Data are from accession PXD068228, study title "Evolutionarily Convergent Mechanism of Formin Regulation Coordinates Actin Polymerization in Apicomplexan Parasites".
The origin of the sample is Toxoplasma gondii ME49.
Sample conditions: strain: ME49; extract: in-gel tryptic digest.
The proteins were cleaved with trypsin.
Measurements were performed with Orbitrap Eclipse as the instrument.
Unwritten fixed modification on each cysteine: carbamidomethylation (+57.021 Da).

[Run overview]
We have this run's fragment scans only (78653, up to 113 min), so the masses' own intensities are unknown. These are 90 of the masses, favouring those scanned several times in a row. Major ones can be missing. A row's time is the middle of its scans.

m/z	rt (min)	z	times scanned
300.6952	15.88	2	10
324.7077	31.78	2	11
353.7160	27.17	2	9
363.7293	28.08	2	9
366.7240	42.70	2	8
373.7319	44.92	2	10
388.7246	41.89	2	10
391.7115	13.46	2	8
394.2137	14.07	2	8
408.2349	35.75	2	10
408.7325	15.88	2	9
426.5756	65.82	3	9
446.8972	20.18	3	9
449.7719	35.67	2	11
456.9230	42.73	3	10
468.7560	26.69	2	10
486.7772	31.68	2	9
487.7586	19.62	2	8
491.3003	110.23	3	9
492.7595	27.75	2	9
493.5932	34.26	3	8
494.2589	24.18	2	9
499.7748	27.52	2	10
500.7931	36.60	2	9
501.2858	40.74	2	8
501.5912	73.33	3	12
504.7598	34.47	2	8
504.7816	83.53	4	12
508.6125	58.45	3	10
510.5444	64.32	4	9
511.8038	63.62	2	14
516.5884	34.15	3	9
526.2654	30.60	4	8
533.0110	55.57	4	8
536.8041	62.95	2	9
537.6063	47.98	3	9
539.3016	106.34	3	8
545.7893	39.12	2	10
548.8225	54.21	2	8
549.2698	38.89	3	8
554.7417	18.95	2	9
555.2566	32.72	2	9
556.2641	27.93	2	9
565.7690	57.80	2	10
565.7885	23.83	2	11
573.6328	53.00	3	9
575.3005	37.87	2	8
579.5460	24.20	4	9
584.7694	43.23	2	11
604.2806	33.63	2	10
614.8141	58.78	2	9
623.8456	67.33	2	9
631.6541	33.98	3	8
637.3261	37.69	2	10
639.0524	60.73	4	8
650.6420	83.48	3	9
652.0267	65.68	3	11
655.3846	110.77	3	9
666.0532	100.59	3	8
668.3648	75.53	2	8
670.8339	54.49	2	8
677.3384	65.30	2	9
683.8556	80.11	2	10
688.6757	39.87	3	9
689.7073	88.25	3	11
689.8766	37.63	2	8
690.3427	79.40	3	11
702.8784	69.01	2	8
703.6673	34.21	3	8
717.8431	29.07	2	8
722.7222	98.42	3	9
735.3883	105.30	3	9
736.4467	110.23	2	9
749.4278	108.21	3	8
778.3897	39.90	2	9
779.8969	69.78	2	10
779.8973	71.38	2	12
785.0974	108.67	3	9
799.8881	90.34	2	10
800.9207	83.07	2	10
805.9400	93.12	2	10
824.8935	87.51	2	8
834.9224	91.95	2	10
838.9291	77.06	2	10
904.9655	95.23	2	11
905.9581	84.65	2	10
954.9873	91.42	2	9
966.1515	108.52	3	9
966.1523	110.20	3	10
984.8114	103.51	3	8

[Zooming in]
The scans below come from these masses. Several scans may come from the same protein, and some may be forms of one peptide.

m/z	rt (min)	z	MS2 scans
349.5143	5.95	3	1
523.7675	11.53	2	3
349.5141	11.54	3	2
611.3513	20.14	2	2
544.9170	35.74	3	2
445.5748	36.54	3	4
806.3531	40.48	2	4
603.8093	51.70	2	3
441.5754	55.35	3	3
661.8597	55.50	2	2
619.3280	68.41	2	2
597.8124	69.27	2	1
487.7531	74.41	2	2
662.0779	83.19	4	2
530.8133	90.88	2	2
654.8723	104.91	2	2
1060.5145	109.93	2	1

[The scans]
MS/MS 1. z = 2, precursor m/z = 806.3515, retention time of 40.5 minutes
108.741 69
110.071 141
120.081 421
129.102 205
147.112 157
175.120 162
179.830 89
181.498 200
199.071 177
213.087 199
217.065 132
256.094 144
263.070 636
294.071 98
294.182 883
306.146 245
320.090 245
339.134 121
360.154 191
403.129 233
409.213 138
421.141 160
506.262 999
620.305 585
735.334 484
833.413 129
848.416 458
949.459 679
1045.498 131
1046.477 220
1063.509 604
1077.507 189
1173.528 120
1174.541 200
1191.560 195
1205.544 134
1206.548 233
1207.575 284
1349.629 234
Proposed peptide: M(+15.99)DGTQNTLDNPDFK (confidence 0.99)
Source protein: protein disulfide-isomerase (TGME49_238040, S8GGD3)
Identified fragments: 506.262 y4+ | 294.182 y2+ | 949.459 y8+ | 263.070 b2+ | 1063.509 y9+ | 620.305 y5+ | 735.334 y6+ | 848.416 y7+ | 120.081 Imm-F | 320.090 b3+ | 1349.629 y12+ | 403.129 b4-H2O+ | 1046.477 y9-NH3+ | 129.102 y1-H2O+ | 1174.541 y10-NH3+ | 213.087 PD internal | 1191.560 y10+ | 360.154 PDF internal | 199.071 b2-CH4SO+ | 421.141 b4+ | 147.112 y1+ | 256.094 b3-CH4SO+ | 409.213 y3+ | 1045.498 y9-H2O+

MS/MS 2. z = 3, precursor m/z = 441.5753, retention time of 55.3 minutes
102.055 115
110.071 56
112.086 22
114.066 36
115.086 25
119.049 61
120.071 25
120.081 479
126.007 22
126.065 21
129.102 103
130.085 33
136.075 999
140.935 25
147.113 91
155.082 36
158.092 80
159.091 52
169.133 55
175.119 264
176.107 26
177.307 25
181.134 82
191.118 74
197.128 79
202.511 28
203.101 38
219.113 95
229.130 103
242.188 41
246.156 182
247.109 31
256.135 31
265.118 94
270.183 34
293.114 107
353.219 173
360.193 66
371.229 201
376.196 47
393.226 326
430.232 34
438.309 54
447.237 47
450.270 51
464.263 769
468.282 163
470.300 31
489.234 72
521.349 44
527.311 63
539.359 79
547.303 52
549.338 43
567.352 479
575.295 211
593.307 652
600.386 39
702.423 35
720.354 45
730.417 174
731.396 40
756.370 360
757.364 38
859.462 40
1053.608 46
Proposed peptide: KLEPVYEAFAR (confidence 0.99)
Source protein: protein disulfide-isomerase (TGME49_238040, S8GGD3)
Identified fragments: 136.075 Imm-Y | 464.263 y4+ | 593.307 y5+ | 120.081 Imm-F | 567.352 b5+ | 756.370 y6+ | 393.226 y3+ | 175.119 y1+ | 575.295 y5-H2O+ | 371.229 b3+ | 246.156 y2+ | 730.417 b6+ | 353.219 b3-H2O+ | 468.282 b4+ | 102.055 Imm-E | 293.114 YE internal | 229.130 y2-NH3+ | 219.113 AF internal | 265.118 YE-CO internal | 158.092 y1-NH3+ | 197.128 PV internal | 539.359 a5+ | 191.118 AF-CO internal | 489.234 EPVY internal | 360.193 PVY internal | 169.133 PV-CO internal | 450.270 b4-H2O+ | 447.237 y4-NH3+ | 376.196 y3-NH3+ | 549.338 b5-H2O+ | 242.188 b2+ | 859.462 b7+ | 702.423 a6+ | 430.232 b7++ | 112.086 Imm-R-NH3

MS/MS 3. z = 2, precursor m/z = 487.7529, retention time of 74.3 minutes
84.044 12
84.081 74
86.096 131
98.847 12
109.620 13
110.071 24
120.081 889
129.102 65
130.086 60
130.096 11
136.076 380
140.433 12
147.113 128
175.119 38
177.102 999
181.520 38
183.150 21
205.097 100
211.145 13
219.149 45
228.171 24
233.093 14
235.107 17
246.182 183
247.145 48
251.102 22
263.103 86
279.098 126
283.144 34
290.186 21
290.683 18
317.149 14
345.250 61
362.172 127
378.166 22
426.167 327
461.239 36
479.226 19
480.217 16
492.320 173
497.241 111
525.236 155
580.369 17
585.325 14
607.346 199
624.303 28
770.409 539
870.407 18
Proposed peptide: GFYDFVVK (confidence 0.99)
Source protein: protein disulfide-isomerase (TGME49_238040, S8GGD3)
Identified fragments: 177.102 a2+ | 120.081 Imm-F | 770.409 y6+ | 136.076 Imm-Y | 426.167 FYD internal | 607.346 y5+ | 246.182 y2+ | 492.320 y4+ | 525.236 YDFV internal | 147.113 y1+ | 362.172 DFV internal | 279.098 YD internal | 205.097 b2+ | 263.103 DF internal | 84.081 Imm-K-NH3 | 129.102 y1-H2O+ | 345.250 y3+ | 130.086 y1-NH3+ | 247.145 FV internal | 219.149 FV-CO internal | 461.239 DFVV internal | 228.171 y2-H2O+ | 251.102 YD-CO internal | 235.107 DF-CO internal

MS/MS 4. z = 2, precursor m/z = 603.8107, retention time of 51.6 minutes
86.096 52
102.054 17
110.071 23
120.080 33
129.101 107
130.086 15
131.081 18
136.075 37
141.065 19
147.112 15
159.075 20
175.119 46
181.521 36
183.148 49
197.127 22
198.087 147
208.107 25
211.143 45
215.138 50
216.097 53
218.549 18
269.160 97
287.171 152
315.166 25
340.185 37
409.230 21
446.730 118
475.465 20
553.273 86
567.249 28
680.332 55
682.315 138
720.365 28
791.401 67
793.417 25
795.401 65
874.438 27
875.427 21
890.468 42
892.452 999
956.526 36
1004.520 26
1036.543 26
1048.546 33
Proposed peptide: GTGVPIEFSGSR (confidence 0.99)
Source protein: protein disulfide-isomerase (TGME49_238040, S8GGD3)
Identified fragments: 892.452 y8+ | 287.171 a4+ | 198.087 b3-H2O+ | 682.315 y6+ | 446.730 y8++ | 553.273 y5+ | 795.401 y7+ | 216.097 b3+ | 86.096 Imm-L/I | 183.148 PI-CO internal | 175.119 y1+ | 211.143 PI internal | 340.185 PIE internal | 120.080 Imm-F | 1048.546 y10+ | 874.438 y8-H2O+ | 315.166 b4+ | 197.127 VP internal | 875.427 y8-NH3+ | 159.075 b2+ | 141.065 b2-H2O+ | 131.081 a2+ | 102.054 Imm-E
Probable second peptide in the scan: TTNVADVFPSR, 2+, precursor 603.81. Ions: 720.365 y6+ | 791.401 y7+ | 890.468 y8+ | 1004.520 y9+

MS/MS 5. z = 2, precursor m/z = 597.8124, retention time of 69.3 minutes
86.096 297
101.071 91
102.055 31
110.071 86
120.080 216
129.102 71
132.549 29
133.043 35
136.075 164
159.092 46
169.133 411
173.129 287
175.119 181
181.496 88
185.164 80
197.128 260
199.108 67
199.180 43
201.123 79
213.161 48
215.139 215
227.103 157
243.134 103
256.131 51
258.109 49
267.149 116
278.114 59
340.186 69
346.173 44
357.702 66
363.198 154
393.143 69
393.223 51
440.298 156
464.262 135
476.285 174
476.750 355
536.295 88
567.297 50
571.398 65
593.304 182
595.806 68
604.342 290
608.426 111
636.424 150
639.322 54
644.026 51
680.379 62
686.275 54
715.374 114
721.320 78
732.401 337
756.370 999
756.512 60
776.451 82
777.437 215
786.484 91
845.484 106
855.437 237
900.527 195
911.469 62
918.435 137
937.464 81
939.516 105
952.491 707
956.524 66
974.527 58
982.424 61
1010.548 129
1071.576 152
Relative to scan 2, the neutral mass is about 128.09 Da lighter. Recurring here: scan 2's y1+, y3+, y4+, y5+ and y6+. Shifted by that mass: scan 2's b3+ to 243.134 (b2+ here), b4+ to 340.186 (b3+ here).
Proposed peptide: LEPVYEAFAR (confidence 0.99)
Source protein: protein disulfide-isomerase (TGME49_238040, S8GGD3)
Identified fragments: 756.370 y6+ | 952.491 y8+ | 476.750 y8++ | 86.096 Imm-L/I | 855.437 y7+ | 120.080 Imm-F | 215.139 a2+ | 593.304 y5+ | 175.119 y1+ | 136.075 Imm-Y | 464.262 y4+ | 243.134 b2+ | 340.186 b3+ | 393.223 y3+ | 102.055 Imm-E
Probable second peptide in the scan: YNDQSLPEIQQLSTR, 3+, precursor 597.97. Ions: 278.114 b2+ | 363.198 y3+ | 393.143 b3+ | 476.285 y4+ | 604.342 y5+ | 721.320 b6+ | 732.401 y6+ | 845.484 y7+ | 974.527 y8+ | 1071.576 y9+

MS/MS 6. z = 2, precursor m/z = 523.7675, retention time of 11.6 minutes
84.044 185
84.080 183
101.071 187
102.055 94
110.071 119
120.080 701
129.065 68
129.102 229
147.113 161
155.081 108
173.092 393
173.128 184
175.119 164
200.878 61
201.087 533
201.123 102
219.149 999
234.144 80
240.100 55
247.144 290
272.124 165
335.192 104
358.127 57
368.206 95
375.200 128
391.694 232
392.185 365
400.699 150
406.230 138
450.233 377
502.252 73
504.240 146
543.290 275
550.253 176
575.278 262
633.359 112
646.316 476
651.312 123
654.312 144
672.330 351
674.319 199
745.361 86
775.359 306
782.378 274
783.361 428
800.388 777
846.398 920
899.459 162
Proposed peptide: FVQEHATSK (confidence 0.99)
Source protein: protein disulfide-isomerase (TGME49_238040, S8GGD3)
Identified fragments: 219.149 a2+ | 800.388 y7+ | 120.080 Imm-F | 783.361 y7-NH3+ | 173.092 AT internal | 450.233 y8++ | 392.185 y7-NH3++ | 672.330 y6+ | 247.144 b2+ | 543.290 y5+ | 782.378 y7-H2O+ | 391.694 y7-H2O++ | 129.102 y1-H2O+ | 101.071 Imm-Q | 84.044 Imm-E-H2O | 84.080 Imm-K-NH3 | 899.459 y8+ | 147.113 y1+ | 400.699 y7++ | 504.240 b4+ | 406.230 y4+ | 375.200 b3+ | 110.071 Imm-H | 155.081 AT-H2O internal | 335.192 y3+ | 102.055 Imm-E | 234.144 y2+

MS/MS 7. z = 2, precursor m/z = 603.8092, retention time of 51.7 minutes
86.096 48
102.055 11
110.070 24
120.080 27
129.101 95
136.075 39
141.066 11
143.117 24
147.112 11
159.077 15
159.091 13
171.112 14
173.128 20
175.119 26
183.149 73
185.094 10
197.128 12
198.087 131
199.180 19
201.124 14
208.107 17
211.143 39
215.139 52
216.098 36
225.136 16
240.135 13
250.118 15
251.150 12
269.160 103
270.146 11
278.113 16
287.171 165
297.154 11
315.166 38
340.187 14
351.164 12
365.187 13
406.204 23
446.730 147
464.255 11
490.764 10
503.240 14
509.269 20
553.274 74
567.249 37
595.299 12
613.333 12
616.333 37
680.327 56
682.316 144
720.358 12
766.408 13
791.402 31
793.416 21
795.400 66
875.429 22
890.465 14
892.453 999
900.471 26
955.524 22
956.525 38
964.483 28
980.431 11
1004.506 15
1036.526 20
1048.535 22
Same precursor as scan 4 and at about the same time. The peaks in common include scan 4's b4+, y1+, y5+, y6+, y7+, y8+, y8++ and y10+.
Proposed peptide: GTGVPIEFSGSR (confidence 0.99)
Source protein: protein disulfide-isomerase (TGME49_238040, S8GGD3)
Identified fragments: 892.453 y8+ | 287.171 a4+ | 446.730 y8++ | 682.316 y6+ | 198.087 b3-H2O+ | 553.274 y5+ | 183.149 PI-CO internal | 795.400 y7+ | 86.096 Imm-L/I | 211.143 PI internal | 315.166 b4+ | 216.098 b3+ | 120.080 Imm-F | 175.119 y1+ | 406.204 y4+ | 875.429 y8-NH3+ | 1048.535 y10+ | 159.077 b2+ | 340.187 PIE internal | 197.128 VP internal | 595.299 parent-NH3++ | 102.055 Imm-E | 141.066 b2-H2O+ | 297.154 b4-H2O+

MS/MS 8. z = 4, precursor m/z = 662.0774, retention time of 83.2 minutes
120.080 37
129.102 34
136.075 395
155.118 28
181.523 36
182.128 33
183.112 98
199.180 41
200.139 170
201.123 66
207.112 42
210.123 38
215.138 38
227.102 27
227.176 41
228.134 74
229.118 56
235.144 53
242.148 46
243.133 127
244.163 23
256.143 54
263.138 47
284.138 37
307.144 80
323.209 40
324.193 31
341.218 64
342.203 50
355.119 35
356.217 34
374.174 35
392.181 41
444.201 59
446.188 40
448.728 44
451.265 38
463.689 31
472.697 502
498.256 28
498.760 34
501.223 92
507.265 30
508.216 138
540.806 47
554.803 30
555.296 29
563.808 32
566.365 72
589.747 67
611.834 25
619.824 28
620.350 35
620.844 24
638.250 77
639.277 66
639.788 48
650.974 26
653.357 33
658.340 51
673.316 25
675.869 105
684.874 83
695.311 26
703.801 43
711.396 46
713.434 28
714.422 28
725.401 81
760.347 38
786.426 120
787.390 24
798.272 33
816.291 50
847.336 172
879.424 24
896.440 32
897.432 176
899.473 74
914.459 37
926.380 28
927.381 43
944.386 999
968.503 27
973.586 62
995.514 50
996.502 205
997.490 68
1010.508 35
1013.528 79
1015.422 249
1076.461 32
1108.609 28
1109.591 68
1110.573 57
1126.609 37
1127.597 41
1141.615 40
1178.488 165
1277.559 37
Proposed peptide: QVLQSDKDVLLEVYAPWCGHCK (confidence 0.99)
Source protein: protein disulfide-isomerase (TGME49_238040, S8GGD3)
Identified fragments: 944.386 y7+ | 472.697 y7++ | 136.075 Imm-Y | 1015.422 y8+ | 996.502 b9-NH3+ | 897.432 b8-NH3+ | 847.336 y6+ | 200.139 a2+ | 1178.488 y9+ | 508.216 y8++ | 243.133 LE internal | 675.869 b12-H2O++ | 501.223 y4+ | 684.874 b12++ | 725.401 b13-H2O++ | 307.144 y2+ | 1013.528 b9+ | 638.250 PWCGH internal | 228.134 b2+ | 1109.591 b10-NH3+ | 589.747 y9++ | 201.123 EV-CO internal | 639.277 y10++ | 341.218 b3+ | 444.201 y3+ | 229.118 EV internal | 256.143 PW-CO internal | 235.144 VY-CO internal | 995.514 b9-H2O+ | 342.203 LEV internal | 263.138 VY internal | 242.148 LQ internal | 448.728 b8-H2O++ | 703.801 y11++ | 392.181 EVY internal | 227.176 LL internal | 199.180 LL-CO internal | 446.188 SDKD internal | 323.209 b3-H2O+ | 210.123 b2-H2O+ | 215.138 LE-CO internal | 451.265 b4-H2O+ | 760.347 y12++ | 1126.609 b10+ | 284.138 PW internal | 914.459 b8+ | 1277.559 y10+ | 620.350 b11++ | 355.119 CGH internal | 374.174 EVY-H2O internal | 129.102 y1-H2O+ | 498.760 b9-H2O++ isotope | 356.217 LLE internal | 563.808 b10++ | 896.440 b8-H2O+ | 324.193 b3-NH3+ | 507.265 b9++ | 554.803 b10-H2O++ | 555.296 b10-NH3++ | 1108.609 b10-H2O+ | 498.256 b9-H2O++ | 611.834 b11-NH3++

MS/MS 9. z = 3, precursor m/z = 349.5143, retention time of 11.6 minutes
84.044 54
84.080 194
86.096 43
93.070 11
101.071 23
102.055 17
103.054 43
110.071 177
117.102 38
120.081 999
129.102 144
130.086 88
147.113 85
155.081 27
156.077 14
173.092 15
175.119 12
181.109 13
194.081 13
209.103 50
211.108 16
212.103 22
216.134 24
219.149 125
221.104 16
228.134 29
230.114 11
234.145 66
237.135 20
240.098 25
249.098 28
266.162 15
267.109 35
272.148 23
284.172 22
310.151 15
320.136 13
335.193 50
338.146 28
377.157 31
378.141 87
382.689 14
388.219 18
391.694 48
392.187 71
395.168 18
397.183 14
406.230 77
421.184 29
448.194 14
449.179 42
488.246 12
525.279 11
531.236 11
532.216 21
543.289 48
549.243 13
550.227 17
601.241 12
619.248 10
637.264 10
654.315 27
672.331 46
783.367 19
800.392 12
The same neutral mass as scan 6, at another charge and at about the same time. Recurring here: scan 6's y1+, y2+, y3+, y4+, y5+, y6+ and y7+.
Proposed peptide: FVQEHATSK (confidence 0.99)
Source protein: protein disulfide-isomerase (TGME49_238040, S8GGD3)
Identified fragments: 120.081 Imm-F | 84.080 Imm-K-NH3 | 110.071 Imm-H | 129.102 y1-H2O+ | 219.149 a2+ | 130.086 y1-NH3+ | 147.113 y1+ | 406.230 y4+ | 392.187 y7-NH3++ | 234.145 y2+ | 84.044 Imm-E-H2O | 209.103 HA internal | 335.193 y3+ | 391.694 y7-H2O++ | 543.289 y5+ | 672.331 y6+ | 267.109 EH internal | 377.157 QEH-H2O internal | 228.134 VQ internal | 249.098 EH-H2O internal | 338.146 EHA internal | 654.315 y6-H2O+ | 155.081 AT-H2O internal | 216.134 y2-H2O+ | 101.071 Imm-Q | 272.148 y5++ | 783.367 y7-NH3+ | 388.219 y4-H2O+ | 395.168 QEH internal | 102.055 Imm-E | 173.092 AT internal | 310.151 HAT internal | 397.183 HATS internal | 320.136 EHA-H2O internal | 181.109 HA-CO internal | 800.392 y7+ | 525.279 y5-H2O+

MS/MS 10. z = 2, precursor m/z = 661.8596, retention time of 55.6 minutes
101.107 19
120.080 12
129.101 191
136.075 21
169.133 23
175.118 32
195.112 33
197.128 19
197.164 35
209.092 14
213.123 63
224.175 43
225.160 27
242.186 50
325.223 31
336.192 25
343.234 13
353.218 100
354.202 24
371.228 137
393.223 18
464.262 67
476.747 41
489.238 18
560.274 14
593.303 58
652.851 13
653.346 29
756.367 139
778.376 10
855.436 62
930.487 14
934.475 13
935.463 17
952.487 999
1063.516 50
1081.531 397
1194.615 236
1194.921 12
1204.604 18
The same neutral mass as scan 2, at another charge and at about the same time. Shared peaks include that scan's b2+, b3+, y1+, y3+, y4+, y5+ and y6+.
Proposed peptide: KLEPVYEAFAR (confidence 0.99)
Source protein: protein disulfide-isomerase (TGME49_238040, S8GGD3)
Identified fragments: 952.487 y8+ | 1081.531 y9+ | 1194.615 y10+ | 756.367 y6+ | 371.228 b3+ | 353.218 b3-H2O+ | 464.262 y4+ | 855.436 y7+ | 593.303 y5+ | 242.186 b2+ | 1063.516 y9-H2O+ | 224.175 b2-H2O+ | 476.747 y8++ | 175.118 y1+ | 653.346 parent-NH3++ | 225.160 b2-NH3+ | 354.202 b3-NH3+ | 169.133 PV-CO internal | 136.075 Imm-Y | 101.107 a1+ | 197.128 PV internal | 393.223 y3+ | 935.463 y8-NH3+ | 560.274 PVYEA internal | 930.487 b8+ | 652.851 parent-H2O++ | 343.234 a3+ | 934.475 y8-H2O+ | 120.080 Imm-F

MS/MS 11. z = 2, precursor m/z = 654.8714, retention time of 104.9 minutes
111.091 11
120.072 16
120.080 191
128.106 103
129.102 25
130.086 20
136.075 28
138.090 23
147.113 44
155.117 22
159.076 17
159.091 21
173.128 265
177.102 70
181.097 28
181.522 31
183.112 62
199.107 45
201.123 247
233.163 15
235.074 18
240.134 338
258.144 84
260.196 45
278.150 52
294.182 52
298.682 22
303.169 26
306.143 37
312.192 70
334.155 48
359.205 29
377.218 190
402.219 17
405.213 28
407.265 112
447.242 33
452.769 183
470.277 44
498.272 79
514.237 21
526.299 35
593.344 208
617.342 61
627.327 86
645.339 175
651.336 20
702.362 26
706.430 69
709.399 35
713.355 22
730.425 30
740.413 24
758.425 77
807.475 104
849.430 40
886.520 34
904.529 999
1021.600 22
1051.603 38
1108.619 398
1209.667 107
Proposed peptide: VTGFPTIWFIK (confidence 0.99)
Source protein: protein disulfide-isomerase (TGME49_238040, S8GGD3)
Identified fragments: 904.529 y7+ | 1108.619 y9+ | 240.134 b3-H2O+ | 173.128 a2+ | 201.123 b2+ | 593.344 y4+ | 120.080 Imm-F | 377.218 a4+ | 452.769 y7++ | 645.339 PTIWF internal | 407.265 y3+ | 1209.667 y10+ | 807.475 y6+ | 258.144 b3+ | 498.272 PTIW internal | 758.425 PTIWFI internal | 312.192 PTI internal | 706.430 y5+ | 183.112 b2-H2O+ | 294.182 PTI-H2O internal | 334.155 WF internal | 260.196 y2+ | 199.107 PT internal | 147.113 y1+ | 1051.603 y8+ | 306.143 TGF internal | 526.299 y8++ | 886.520 y7-H2O+ | 447.242 IWF internal | 181.097 PT-H2O internal | 405.213 b4+ | 129.102 y1-H2O+ | 159.091 Imm-W | 130.086 y1-NH3+ | 159.076 TG internal

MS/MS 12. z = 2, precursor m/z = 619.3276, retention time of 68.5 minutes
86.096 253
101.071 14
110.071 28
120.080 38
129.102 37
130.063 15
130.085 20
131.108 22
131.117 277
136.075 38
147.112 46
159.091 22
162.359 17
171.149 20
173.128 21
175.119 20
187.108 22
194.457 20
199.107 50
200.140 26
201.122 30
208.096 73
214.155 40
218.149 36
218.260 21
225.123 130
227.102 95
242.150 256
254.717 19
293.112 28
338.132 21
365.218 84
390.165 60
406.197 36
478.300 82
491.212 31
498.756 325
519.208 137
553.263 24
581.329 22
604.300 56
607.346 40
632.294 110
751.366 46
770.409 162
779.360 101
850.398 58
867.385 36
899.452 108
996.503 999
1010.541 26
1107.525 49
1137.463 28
Proposed peptide: LQPEYELFAK (confidence 0.99)
Source protein: protein disulfide-isomerase (TGME49_238040, S8GGD3)
Identified fragments: 996.503 y8+ | 498.756 y8++ | 242.150 b2+ | 86.096 Imm-L/I | 770.409 y6+ | 519.208 PEYE internal | 225.123 b2-NH3+ | 632.294 PEYEL internal | 899.452 y7+ | 779.360 PEYELF internal | 227.102 PE internal | 365.218 y3+ | 478.300 y4+ | 390.165 PEY internal | 199.107 PE-CO internal | 1107.525 y9-NH3+ | 147.112 y1+ | 214.155 a2+ | 607.346 y5+ | 136.075 Imm-Y | 120.080 Imm-F | 129.102 y1-H2O+ | 218.149 y2+ | 406.197 YEL internal | 201.122 y2-NH3+ | 293.112 EY internal | 200.140 y2-H2O+ | 553.263 YELF internal | 130.085 y1-NH3+ | 101.071 Imm-Q

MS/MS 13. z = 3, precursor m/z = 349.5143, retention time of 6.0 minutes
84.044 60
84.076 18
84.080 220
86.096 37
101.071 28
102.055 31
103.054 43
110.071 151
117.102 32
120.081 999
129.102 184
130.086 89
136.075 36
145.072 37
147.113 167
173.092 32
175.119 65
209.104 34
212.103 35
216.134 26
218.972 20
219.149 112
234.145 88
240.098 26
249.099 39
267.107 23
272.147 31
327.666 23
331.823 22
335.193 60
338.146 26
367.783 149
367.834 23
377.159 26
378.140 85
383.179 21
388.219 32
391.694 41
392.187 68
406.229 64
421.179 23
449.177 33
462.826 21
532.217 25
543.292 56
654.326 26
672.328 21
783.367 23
Same precursor as scan 9, but 6 min earlier. Recurring here: scan 9's y1+, y2+, y3+, y4+, y5+, y5++ and y6+.
Proposed peptide: FVQEHATSK (confidence 0.99)
Source protein: protein disulfide-isomerase (TGME49_238040, S8GGD3)
Identified fragments: 120.081 Imm-F | 84.080 Imm-K-NH3 | 129.102 y1-H2O+ | 147.113 y1+ | 110.071 Imm-H | 219.149 a2+ | 130.086 y1-NH3+ | 234.145 y2+ | 392.187 y7-NH3++ | 406.229 y4+ | 84.044 Imm-E-H2O | 335.193 y3+ | 543.292 y5+ | 391.694 y7-H2O++ | 249.099 EH-H2O internal | 209.104 HA internal | 173.092 AT internal | 388.219 y4-H2O+ | 102.055 Imm-E | 272.147 y5++ | 101.071 Imm-Q | 654.326 y6-H2O+ | 216.134 y2-H2O+ | 338.146 EHA internal | 267.107 EH internal | 783.367 y7-NH3+ | 327.666 y6-H2O++ | 672.328 y6+

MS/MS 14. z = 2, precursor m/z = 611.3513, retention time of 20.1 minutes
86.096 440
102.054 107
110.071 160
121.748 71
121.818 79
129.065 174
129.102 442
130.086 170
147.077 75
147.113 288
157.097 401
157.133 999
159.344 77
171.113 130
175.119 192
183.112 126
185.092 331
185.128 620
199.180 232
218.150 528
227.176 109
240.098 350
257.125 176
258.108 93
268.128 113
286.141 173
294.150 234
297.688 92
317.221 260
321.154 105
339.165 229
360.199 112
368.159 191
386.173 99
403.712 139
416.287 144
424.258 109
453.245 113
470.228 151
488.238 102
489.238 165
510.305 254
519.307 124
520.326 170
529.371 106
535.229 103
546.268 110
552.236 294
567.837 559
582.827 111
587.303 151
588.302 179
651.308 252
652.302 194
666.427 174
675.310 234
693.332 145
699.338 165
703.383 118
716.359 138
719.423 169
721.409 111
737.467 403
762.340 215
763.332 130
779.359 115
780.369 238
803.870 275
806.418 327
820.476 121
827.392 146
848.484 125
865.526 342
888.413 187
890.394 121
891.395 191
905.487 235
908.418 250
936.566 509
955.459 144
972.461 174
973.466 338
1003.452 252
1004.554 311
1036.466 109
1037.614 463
Proposed peptide: SPTAQAHLVVAK (confidence 0.99)
Source protein: protein disulfide-isomerase (TGME49_238040, S8GGD3)
Identified fragments: 567.837 y11++ | 218.150 y2+ | 936.566 y9+ | 1037.614 y10+ | 129.102 y1-H2O+ | 86.096 Imm-L/I | 737.467 y7+ | 157.097 a2+ | 865.526 y8+ | 185.092 b2+ | 806.418 b8+ | 1004.554 b10+ | 147.113 y1+ | 317.221 y3+ | 510.305 y10-H2O++ | 905.487 b9+ | 339.165 b4-H2O+ | 666.427 y6+ | 286.141 b3+ | 130.086 y1-NH3+ | 110.071 Imm-H | 693.332 b7+ | 416.287 y4+ | 403.712 b8++ | 171.113 VA internal | 519.307 y10++ | 268.128 b3-H2O+ | 453.245 b9++ | 529.371 y5+

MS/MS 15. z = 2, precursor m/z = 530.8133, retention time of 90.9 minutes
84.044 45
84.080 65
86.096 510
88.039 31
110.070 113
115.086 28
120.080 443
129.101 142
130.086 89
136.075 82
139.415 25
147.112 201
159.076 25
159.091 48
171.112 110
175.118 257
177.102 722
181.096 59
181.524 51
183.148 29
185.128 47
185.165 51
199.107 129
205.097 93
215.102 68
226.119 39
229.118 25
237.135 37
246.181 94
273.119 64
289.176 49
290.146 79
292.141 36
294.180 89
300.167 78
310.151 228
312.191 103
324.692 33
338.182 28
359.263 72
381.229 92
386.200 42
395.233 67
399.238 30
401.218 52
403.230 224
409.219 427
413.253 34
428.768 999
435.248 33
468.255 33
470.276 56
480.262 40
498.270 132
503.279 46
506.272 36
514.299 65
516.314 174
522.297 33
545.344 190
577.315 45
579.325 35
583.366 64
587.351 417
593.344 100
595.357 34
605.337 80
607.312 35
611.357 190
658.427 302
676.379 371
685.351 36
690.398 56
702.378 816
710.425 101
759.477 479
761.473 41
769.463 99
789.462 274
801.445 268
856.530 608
Proposed peptide: GFPTIWLVK (confidence 0.99)
Source protein: protein disulfide-isomerase (TGME49_238040, S8GGD3)
Identified fragments: 428.768 y7++ | 177.102 a2+ | 856.530 y7+ | 86.096 Imm-L/I | 759.477 y6+ | 120.080 Imm-F | 658.427 y5+ | 147.112 y1+ | 545.344 y4+ | 611.357 PTIWL internal | 129.101 y1-H2O+ | 498.270 b5-H2O+ | 199.107 PT internal | 171.112 PT-CO internal | 312.191 PTI internal | 710.425 PTIWLV internal | 246.181 y2+ | 205.097 b2+ | 294.180 PTI-H2O internal | 130.086 y1-NH3+ | 359.263 y3+ | 84.080 Imm-K-NH3 | 514.299 TIWL internal | 181.096 PT-H2O internal | 401.218 TIW internal | 159.091 Imm-W | 413.253 IWL internal | 522.297 parent-NH3++ | 399.238 WLV internal
Probable second peptide in the scan: ATHVPVALVDALLDR, 3+, precursor 530.64. Ions: 175.118 y1+ | 290.146 y2+ | 310.151 b3+ | 403.230 y3+ | 409.219 b4+ | 506.272 b5+ | 516.314 y4+ | 587.351 y5+ | 605.337 b6+ | 676.379 b7+ | 702.378 y6+ | 789.462 b8+ | 801.445 y7+

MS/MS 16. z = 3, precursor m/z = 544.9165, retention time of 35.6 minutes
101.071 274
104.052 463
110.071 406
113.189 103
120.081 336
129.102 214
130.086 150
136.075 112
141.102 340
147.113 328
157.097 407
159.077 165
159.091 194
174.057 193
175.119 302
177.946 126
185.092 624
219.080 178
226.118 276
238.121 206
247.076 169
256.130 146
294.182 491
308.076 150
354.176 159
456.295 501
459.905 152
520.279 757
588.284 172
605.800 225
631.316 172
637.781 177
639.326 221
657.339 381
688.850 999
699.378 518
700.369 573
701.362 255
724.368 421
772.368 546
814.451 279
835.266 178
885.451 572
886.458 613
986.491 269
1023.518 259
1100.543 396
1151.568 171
Proposed peptide: MDGTQNTIDHPEFK (confidence 0.99)
Source protein: protein disulfide-isomerase (TGME49_238040, S8GGD3)
Identified fragments: 520.279 y4+ | 886.458 y7+ isotope | 885.451 y7+ | 772.368 y6+ | 294.182 y2+ | 104.052 Imm-M | 110.071 Imm-H | 1100.543 y9+ | 657.339 y5+ | 120.081 Imm-F | 147.113 y1+ | 101.071 Imm-Q | 986.491 y8+ | 605.800 y10-H2O++ | 639.326 y5-H2O+ | 129.102 y1-H2O+ | 219.080 a2+ | 247.076 b2+ | 130.086 y1-NH3+

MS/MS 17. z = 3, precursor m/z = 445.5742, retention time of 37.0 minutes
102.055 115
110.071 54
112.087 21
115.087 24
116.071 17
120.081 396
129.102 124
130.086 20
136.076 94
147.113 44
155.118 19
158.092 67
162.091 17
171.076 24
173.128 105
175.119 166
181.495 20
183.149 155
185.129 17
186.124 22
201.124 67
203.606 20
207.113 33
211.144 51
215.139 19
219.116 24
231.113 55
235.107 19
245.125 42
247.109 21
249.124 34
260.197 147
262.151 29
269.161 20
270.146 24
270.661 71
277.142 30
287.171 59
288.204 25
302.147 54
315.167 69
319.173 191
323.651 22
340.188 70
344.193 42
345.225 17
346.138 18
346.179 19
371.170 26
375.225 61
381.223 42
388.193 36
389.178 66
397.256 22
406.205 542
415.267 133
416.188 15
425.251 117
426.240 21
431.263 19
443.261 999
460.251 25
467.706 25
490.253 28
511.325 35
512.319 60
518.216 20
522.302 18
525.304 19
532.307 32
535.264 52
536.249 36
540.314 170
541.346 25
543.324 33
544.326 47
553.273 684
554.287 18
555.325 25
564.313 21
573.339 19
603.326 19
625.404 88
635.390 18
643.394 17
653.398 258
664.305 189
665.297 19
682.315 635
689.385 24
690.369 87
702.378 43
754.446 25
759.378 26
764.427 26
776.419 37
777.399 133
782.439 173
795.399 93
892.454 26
Compared with scan 4, the neutral mass is about 128.09 Da heavier. Recurring here: scan 4's y1+, y5+, y6+, y7+ and y8+. Moved by the same mass: that scan's b2+ to 287.171 (b3+ here), b3+ to 344.193 (b4+ here), b4+ to 443.261 (b5+ here).
Proposed peptide: KGTGVPIEFSGSR (confidence 0.99)
Source protein: protein disulfide-isomerase (TGME49_238040, S8GGD3)
Identified fragments: 443.261 b5+ | 553.273 y5+ | 682.315 y6+ | 406.205 y4+ | 120.081 Imm-F | 653.398 b7+ | 319.173 y3+ | 664.305 y6-H2O+ | 782.439 b8+ | 540.314 b6+ | 175.119 y1+ | 183.149 PI-CO internal | 415.267 a5+ | 425.251 b5-H2O+ | 102.055 Imm-E | 795.399 y7+ | 625.404 a7+ | 270.661 b6++ | 340.188 PIE internal | 315.167 GTGV internal | 158.092 y1-NH3+ | 389.178 y4-NH3+ | 512.319 a6+ | 287.171 b3+ | 302.147 y3-NH3+ | 535.264 y5-H2O+ | 211.144 PI internal | 245.125 y2-NH3+ | 344.193 b4+ | 536.249 y5-NH3+ | 388.193 y4-H2O+ | 207.113 FS-CO internal | 277.142 y5++ | 262.151 y2+ | 892.454 y8+ | 764.427 b8-H2O+ | 754.446 a8+ | 270.146 b3-NH3+ | 186.124 b2+ | 112.087 Imm-R-NH3 | 269.161 b3-H2O+ | 203.606 y4++ | 235.107 FS internal | 635.390 b7-H2O+ | 522.302 b6-H2O+

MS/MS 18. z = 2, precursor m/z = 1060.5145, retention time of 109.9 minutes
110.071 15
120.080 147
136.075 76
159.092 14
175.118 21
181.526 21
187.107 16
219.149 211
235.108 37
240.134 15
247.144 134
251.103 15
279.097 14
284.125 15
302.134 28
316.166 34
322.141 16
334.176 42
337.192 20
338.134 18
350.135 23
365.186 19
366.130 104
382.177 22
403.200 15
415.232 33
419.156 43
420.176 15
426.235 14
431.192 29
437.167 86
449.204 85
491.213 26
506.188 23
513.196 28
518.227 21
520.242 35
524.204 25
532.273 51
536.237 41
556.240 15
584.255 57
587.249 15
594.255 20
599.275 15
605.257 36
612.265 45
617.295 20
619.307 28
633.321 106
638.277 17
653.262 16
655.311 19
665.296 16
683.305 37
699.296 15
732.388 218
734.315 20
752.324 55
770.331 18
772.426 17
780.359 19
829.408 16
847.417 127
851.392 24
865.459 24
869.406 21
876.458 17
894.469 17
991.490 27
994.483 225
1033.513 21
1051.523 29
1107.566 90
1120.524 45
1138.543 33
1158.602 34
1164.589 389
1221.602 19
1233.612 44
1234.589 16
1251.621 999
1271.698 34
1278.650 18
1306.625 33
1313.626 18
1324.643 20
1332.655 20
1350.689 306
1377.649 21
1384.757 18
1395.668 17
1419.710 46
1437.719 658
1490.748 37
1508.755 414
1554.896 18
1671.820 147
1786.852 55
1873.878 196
Proposed peptide: FVSDYASVSGLFDVTRDEL (confidence 0.99)
Source protein: protein disulfide-isomerase (TGME49_238040, S8GGD3)
Identified fragments: 1251.621 y11+ | 1437.719 y13+ | 1508.755 y14+ | 1164.589 y10+ | 1350.689 y12+ | 994.483 y8+ | 732.388 y6+ | 219.149 a2+ | 1873.878 y17+ | 1671.820 y15+ | 120.080 Imm-F | 247.144 b2+ | 847.417 y7+ | 633.321 y5+ | 366.130 SDY internal | 1107.566 y9+ | 437.167 SDYA internal | 449.204 b4+ | 136.075 Imm-Y | 1786.852 y16+ | 752.324 b7-H2O+ | 532.273 y4+ | 1419.710 y13-H2O+ | 612.265 b5+ | 1233.612 y11-H2O+ | 334.176 b3+ | 683.305 b6+ | 1490.748 y14-H2O+ | 235.108 YA internal | 316.166 b3-H2O+ | 431.192 b4-H2O+ | 302.134 VSD internal | 851.392 b8-H2O+ | 350.135 DYA internal | 869.406 b8+ | 594.255 b5-H2O+ | 655.311 a6+ | 770.331 b7+ | 829.408 y7-H2O+ | 665.296 b6-H2O+ | 1234.589 y11-NH3+ | 322.141 YAS internal | 187.107 VS internal | 284.125 VSD-H2O internal | 251.103 DY-CO internal | 279.097 DY internal

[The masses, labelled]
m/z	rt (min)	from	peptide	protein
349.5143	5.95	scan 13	FVQEHATSK	protein disulfide-isomerase (S8GGD3)
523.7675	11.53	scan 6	FVQEHATSK	protein disulfide-isomerase (S8GGD3)
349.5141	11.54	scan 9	FVQEHATSK	protein disulfide-isomerase (S8GGD3)
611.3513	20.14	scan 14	SPTAQAHLVVAK	protein disulfide-isomerase (S8GGD3)
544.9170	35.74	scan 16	MDGTQNTIDHPEFK	protein disulfide-isomerase (S8GGD3)
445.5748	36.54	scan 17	KGTGVPIEFSGSR	protein disulfide-isomerase (S8GGD3)
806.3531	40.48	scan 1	M(+15.99)DGTQNTLDNPDFK	protein disulfide-isomerase (S8GGD3)
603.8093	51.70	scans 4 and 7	GTGVPIEFSGSR	protein disulfide-isomerase (S8GGD3)
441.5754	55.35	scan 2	KLEPVYEAFAR	protein disulfide-isomerase (S8GGD3)
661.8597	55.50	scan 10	KLEPVYEAFAR	protein disulfide-isomerase (S8GGD3)
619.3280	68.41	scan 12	LQPEYELFAK	protein disulfide-isomerase (S8GGD3)
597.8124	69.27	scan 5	LEPVYEAFAR	protein disulfide-isomerase (S8GGD3)
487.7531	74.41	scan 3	GFYDFVVK	protein disulfide-isomerase (S8GGD3)
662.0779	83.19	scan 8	QVLQSDKDVLLEVYAPWCGHCK	protein disulfide-isomerase (S8GGD3)
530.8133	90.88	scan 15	GFPTIWLVK	protein disulfide-isomerase (S8GGD3)
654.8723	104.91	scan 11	VTGFPTIWFIK	protein disulfide-isomerase (S8GGD3)
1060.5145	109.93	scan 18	FVSDYASVSGLFDVTRDEL	protein disulfide-isomerase (S8GGD3)

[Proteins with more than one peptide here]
- Scans 1, 2, 3, 4, 5, 6, 7, 8, 9, 10, 11, 12, 13, 14, 15, 16, 17 and 18: 14 peptides of protein disulfide-isomerase (TGME49_238040, S8GGD3). These scans cover residues 807-814, 872-881, 886-897, 912-922, 943-951, 988-1020, 1037-1050, 1315-1328, 1331-1352 and 1360-1378 of its 1378 residues.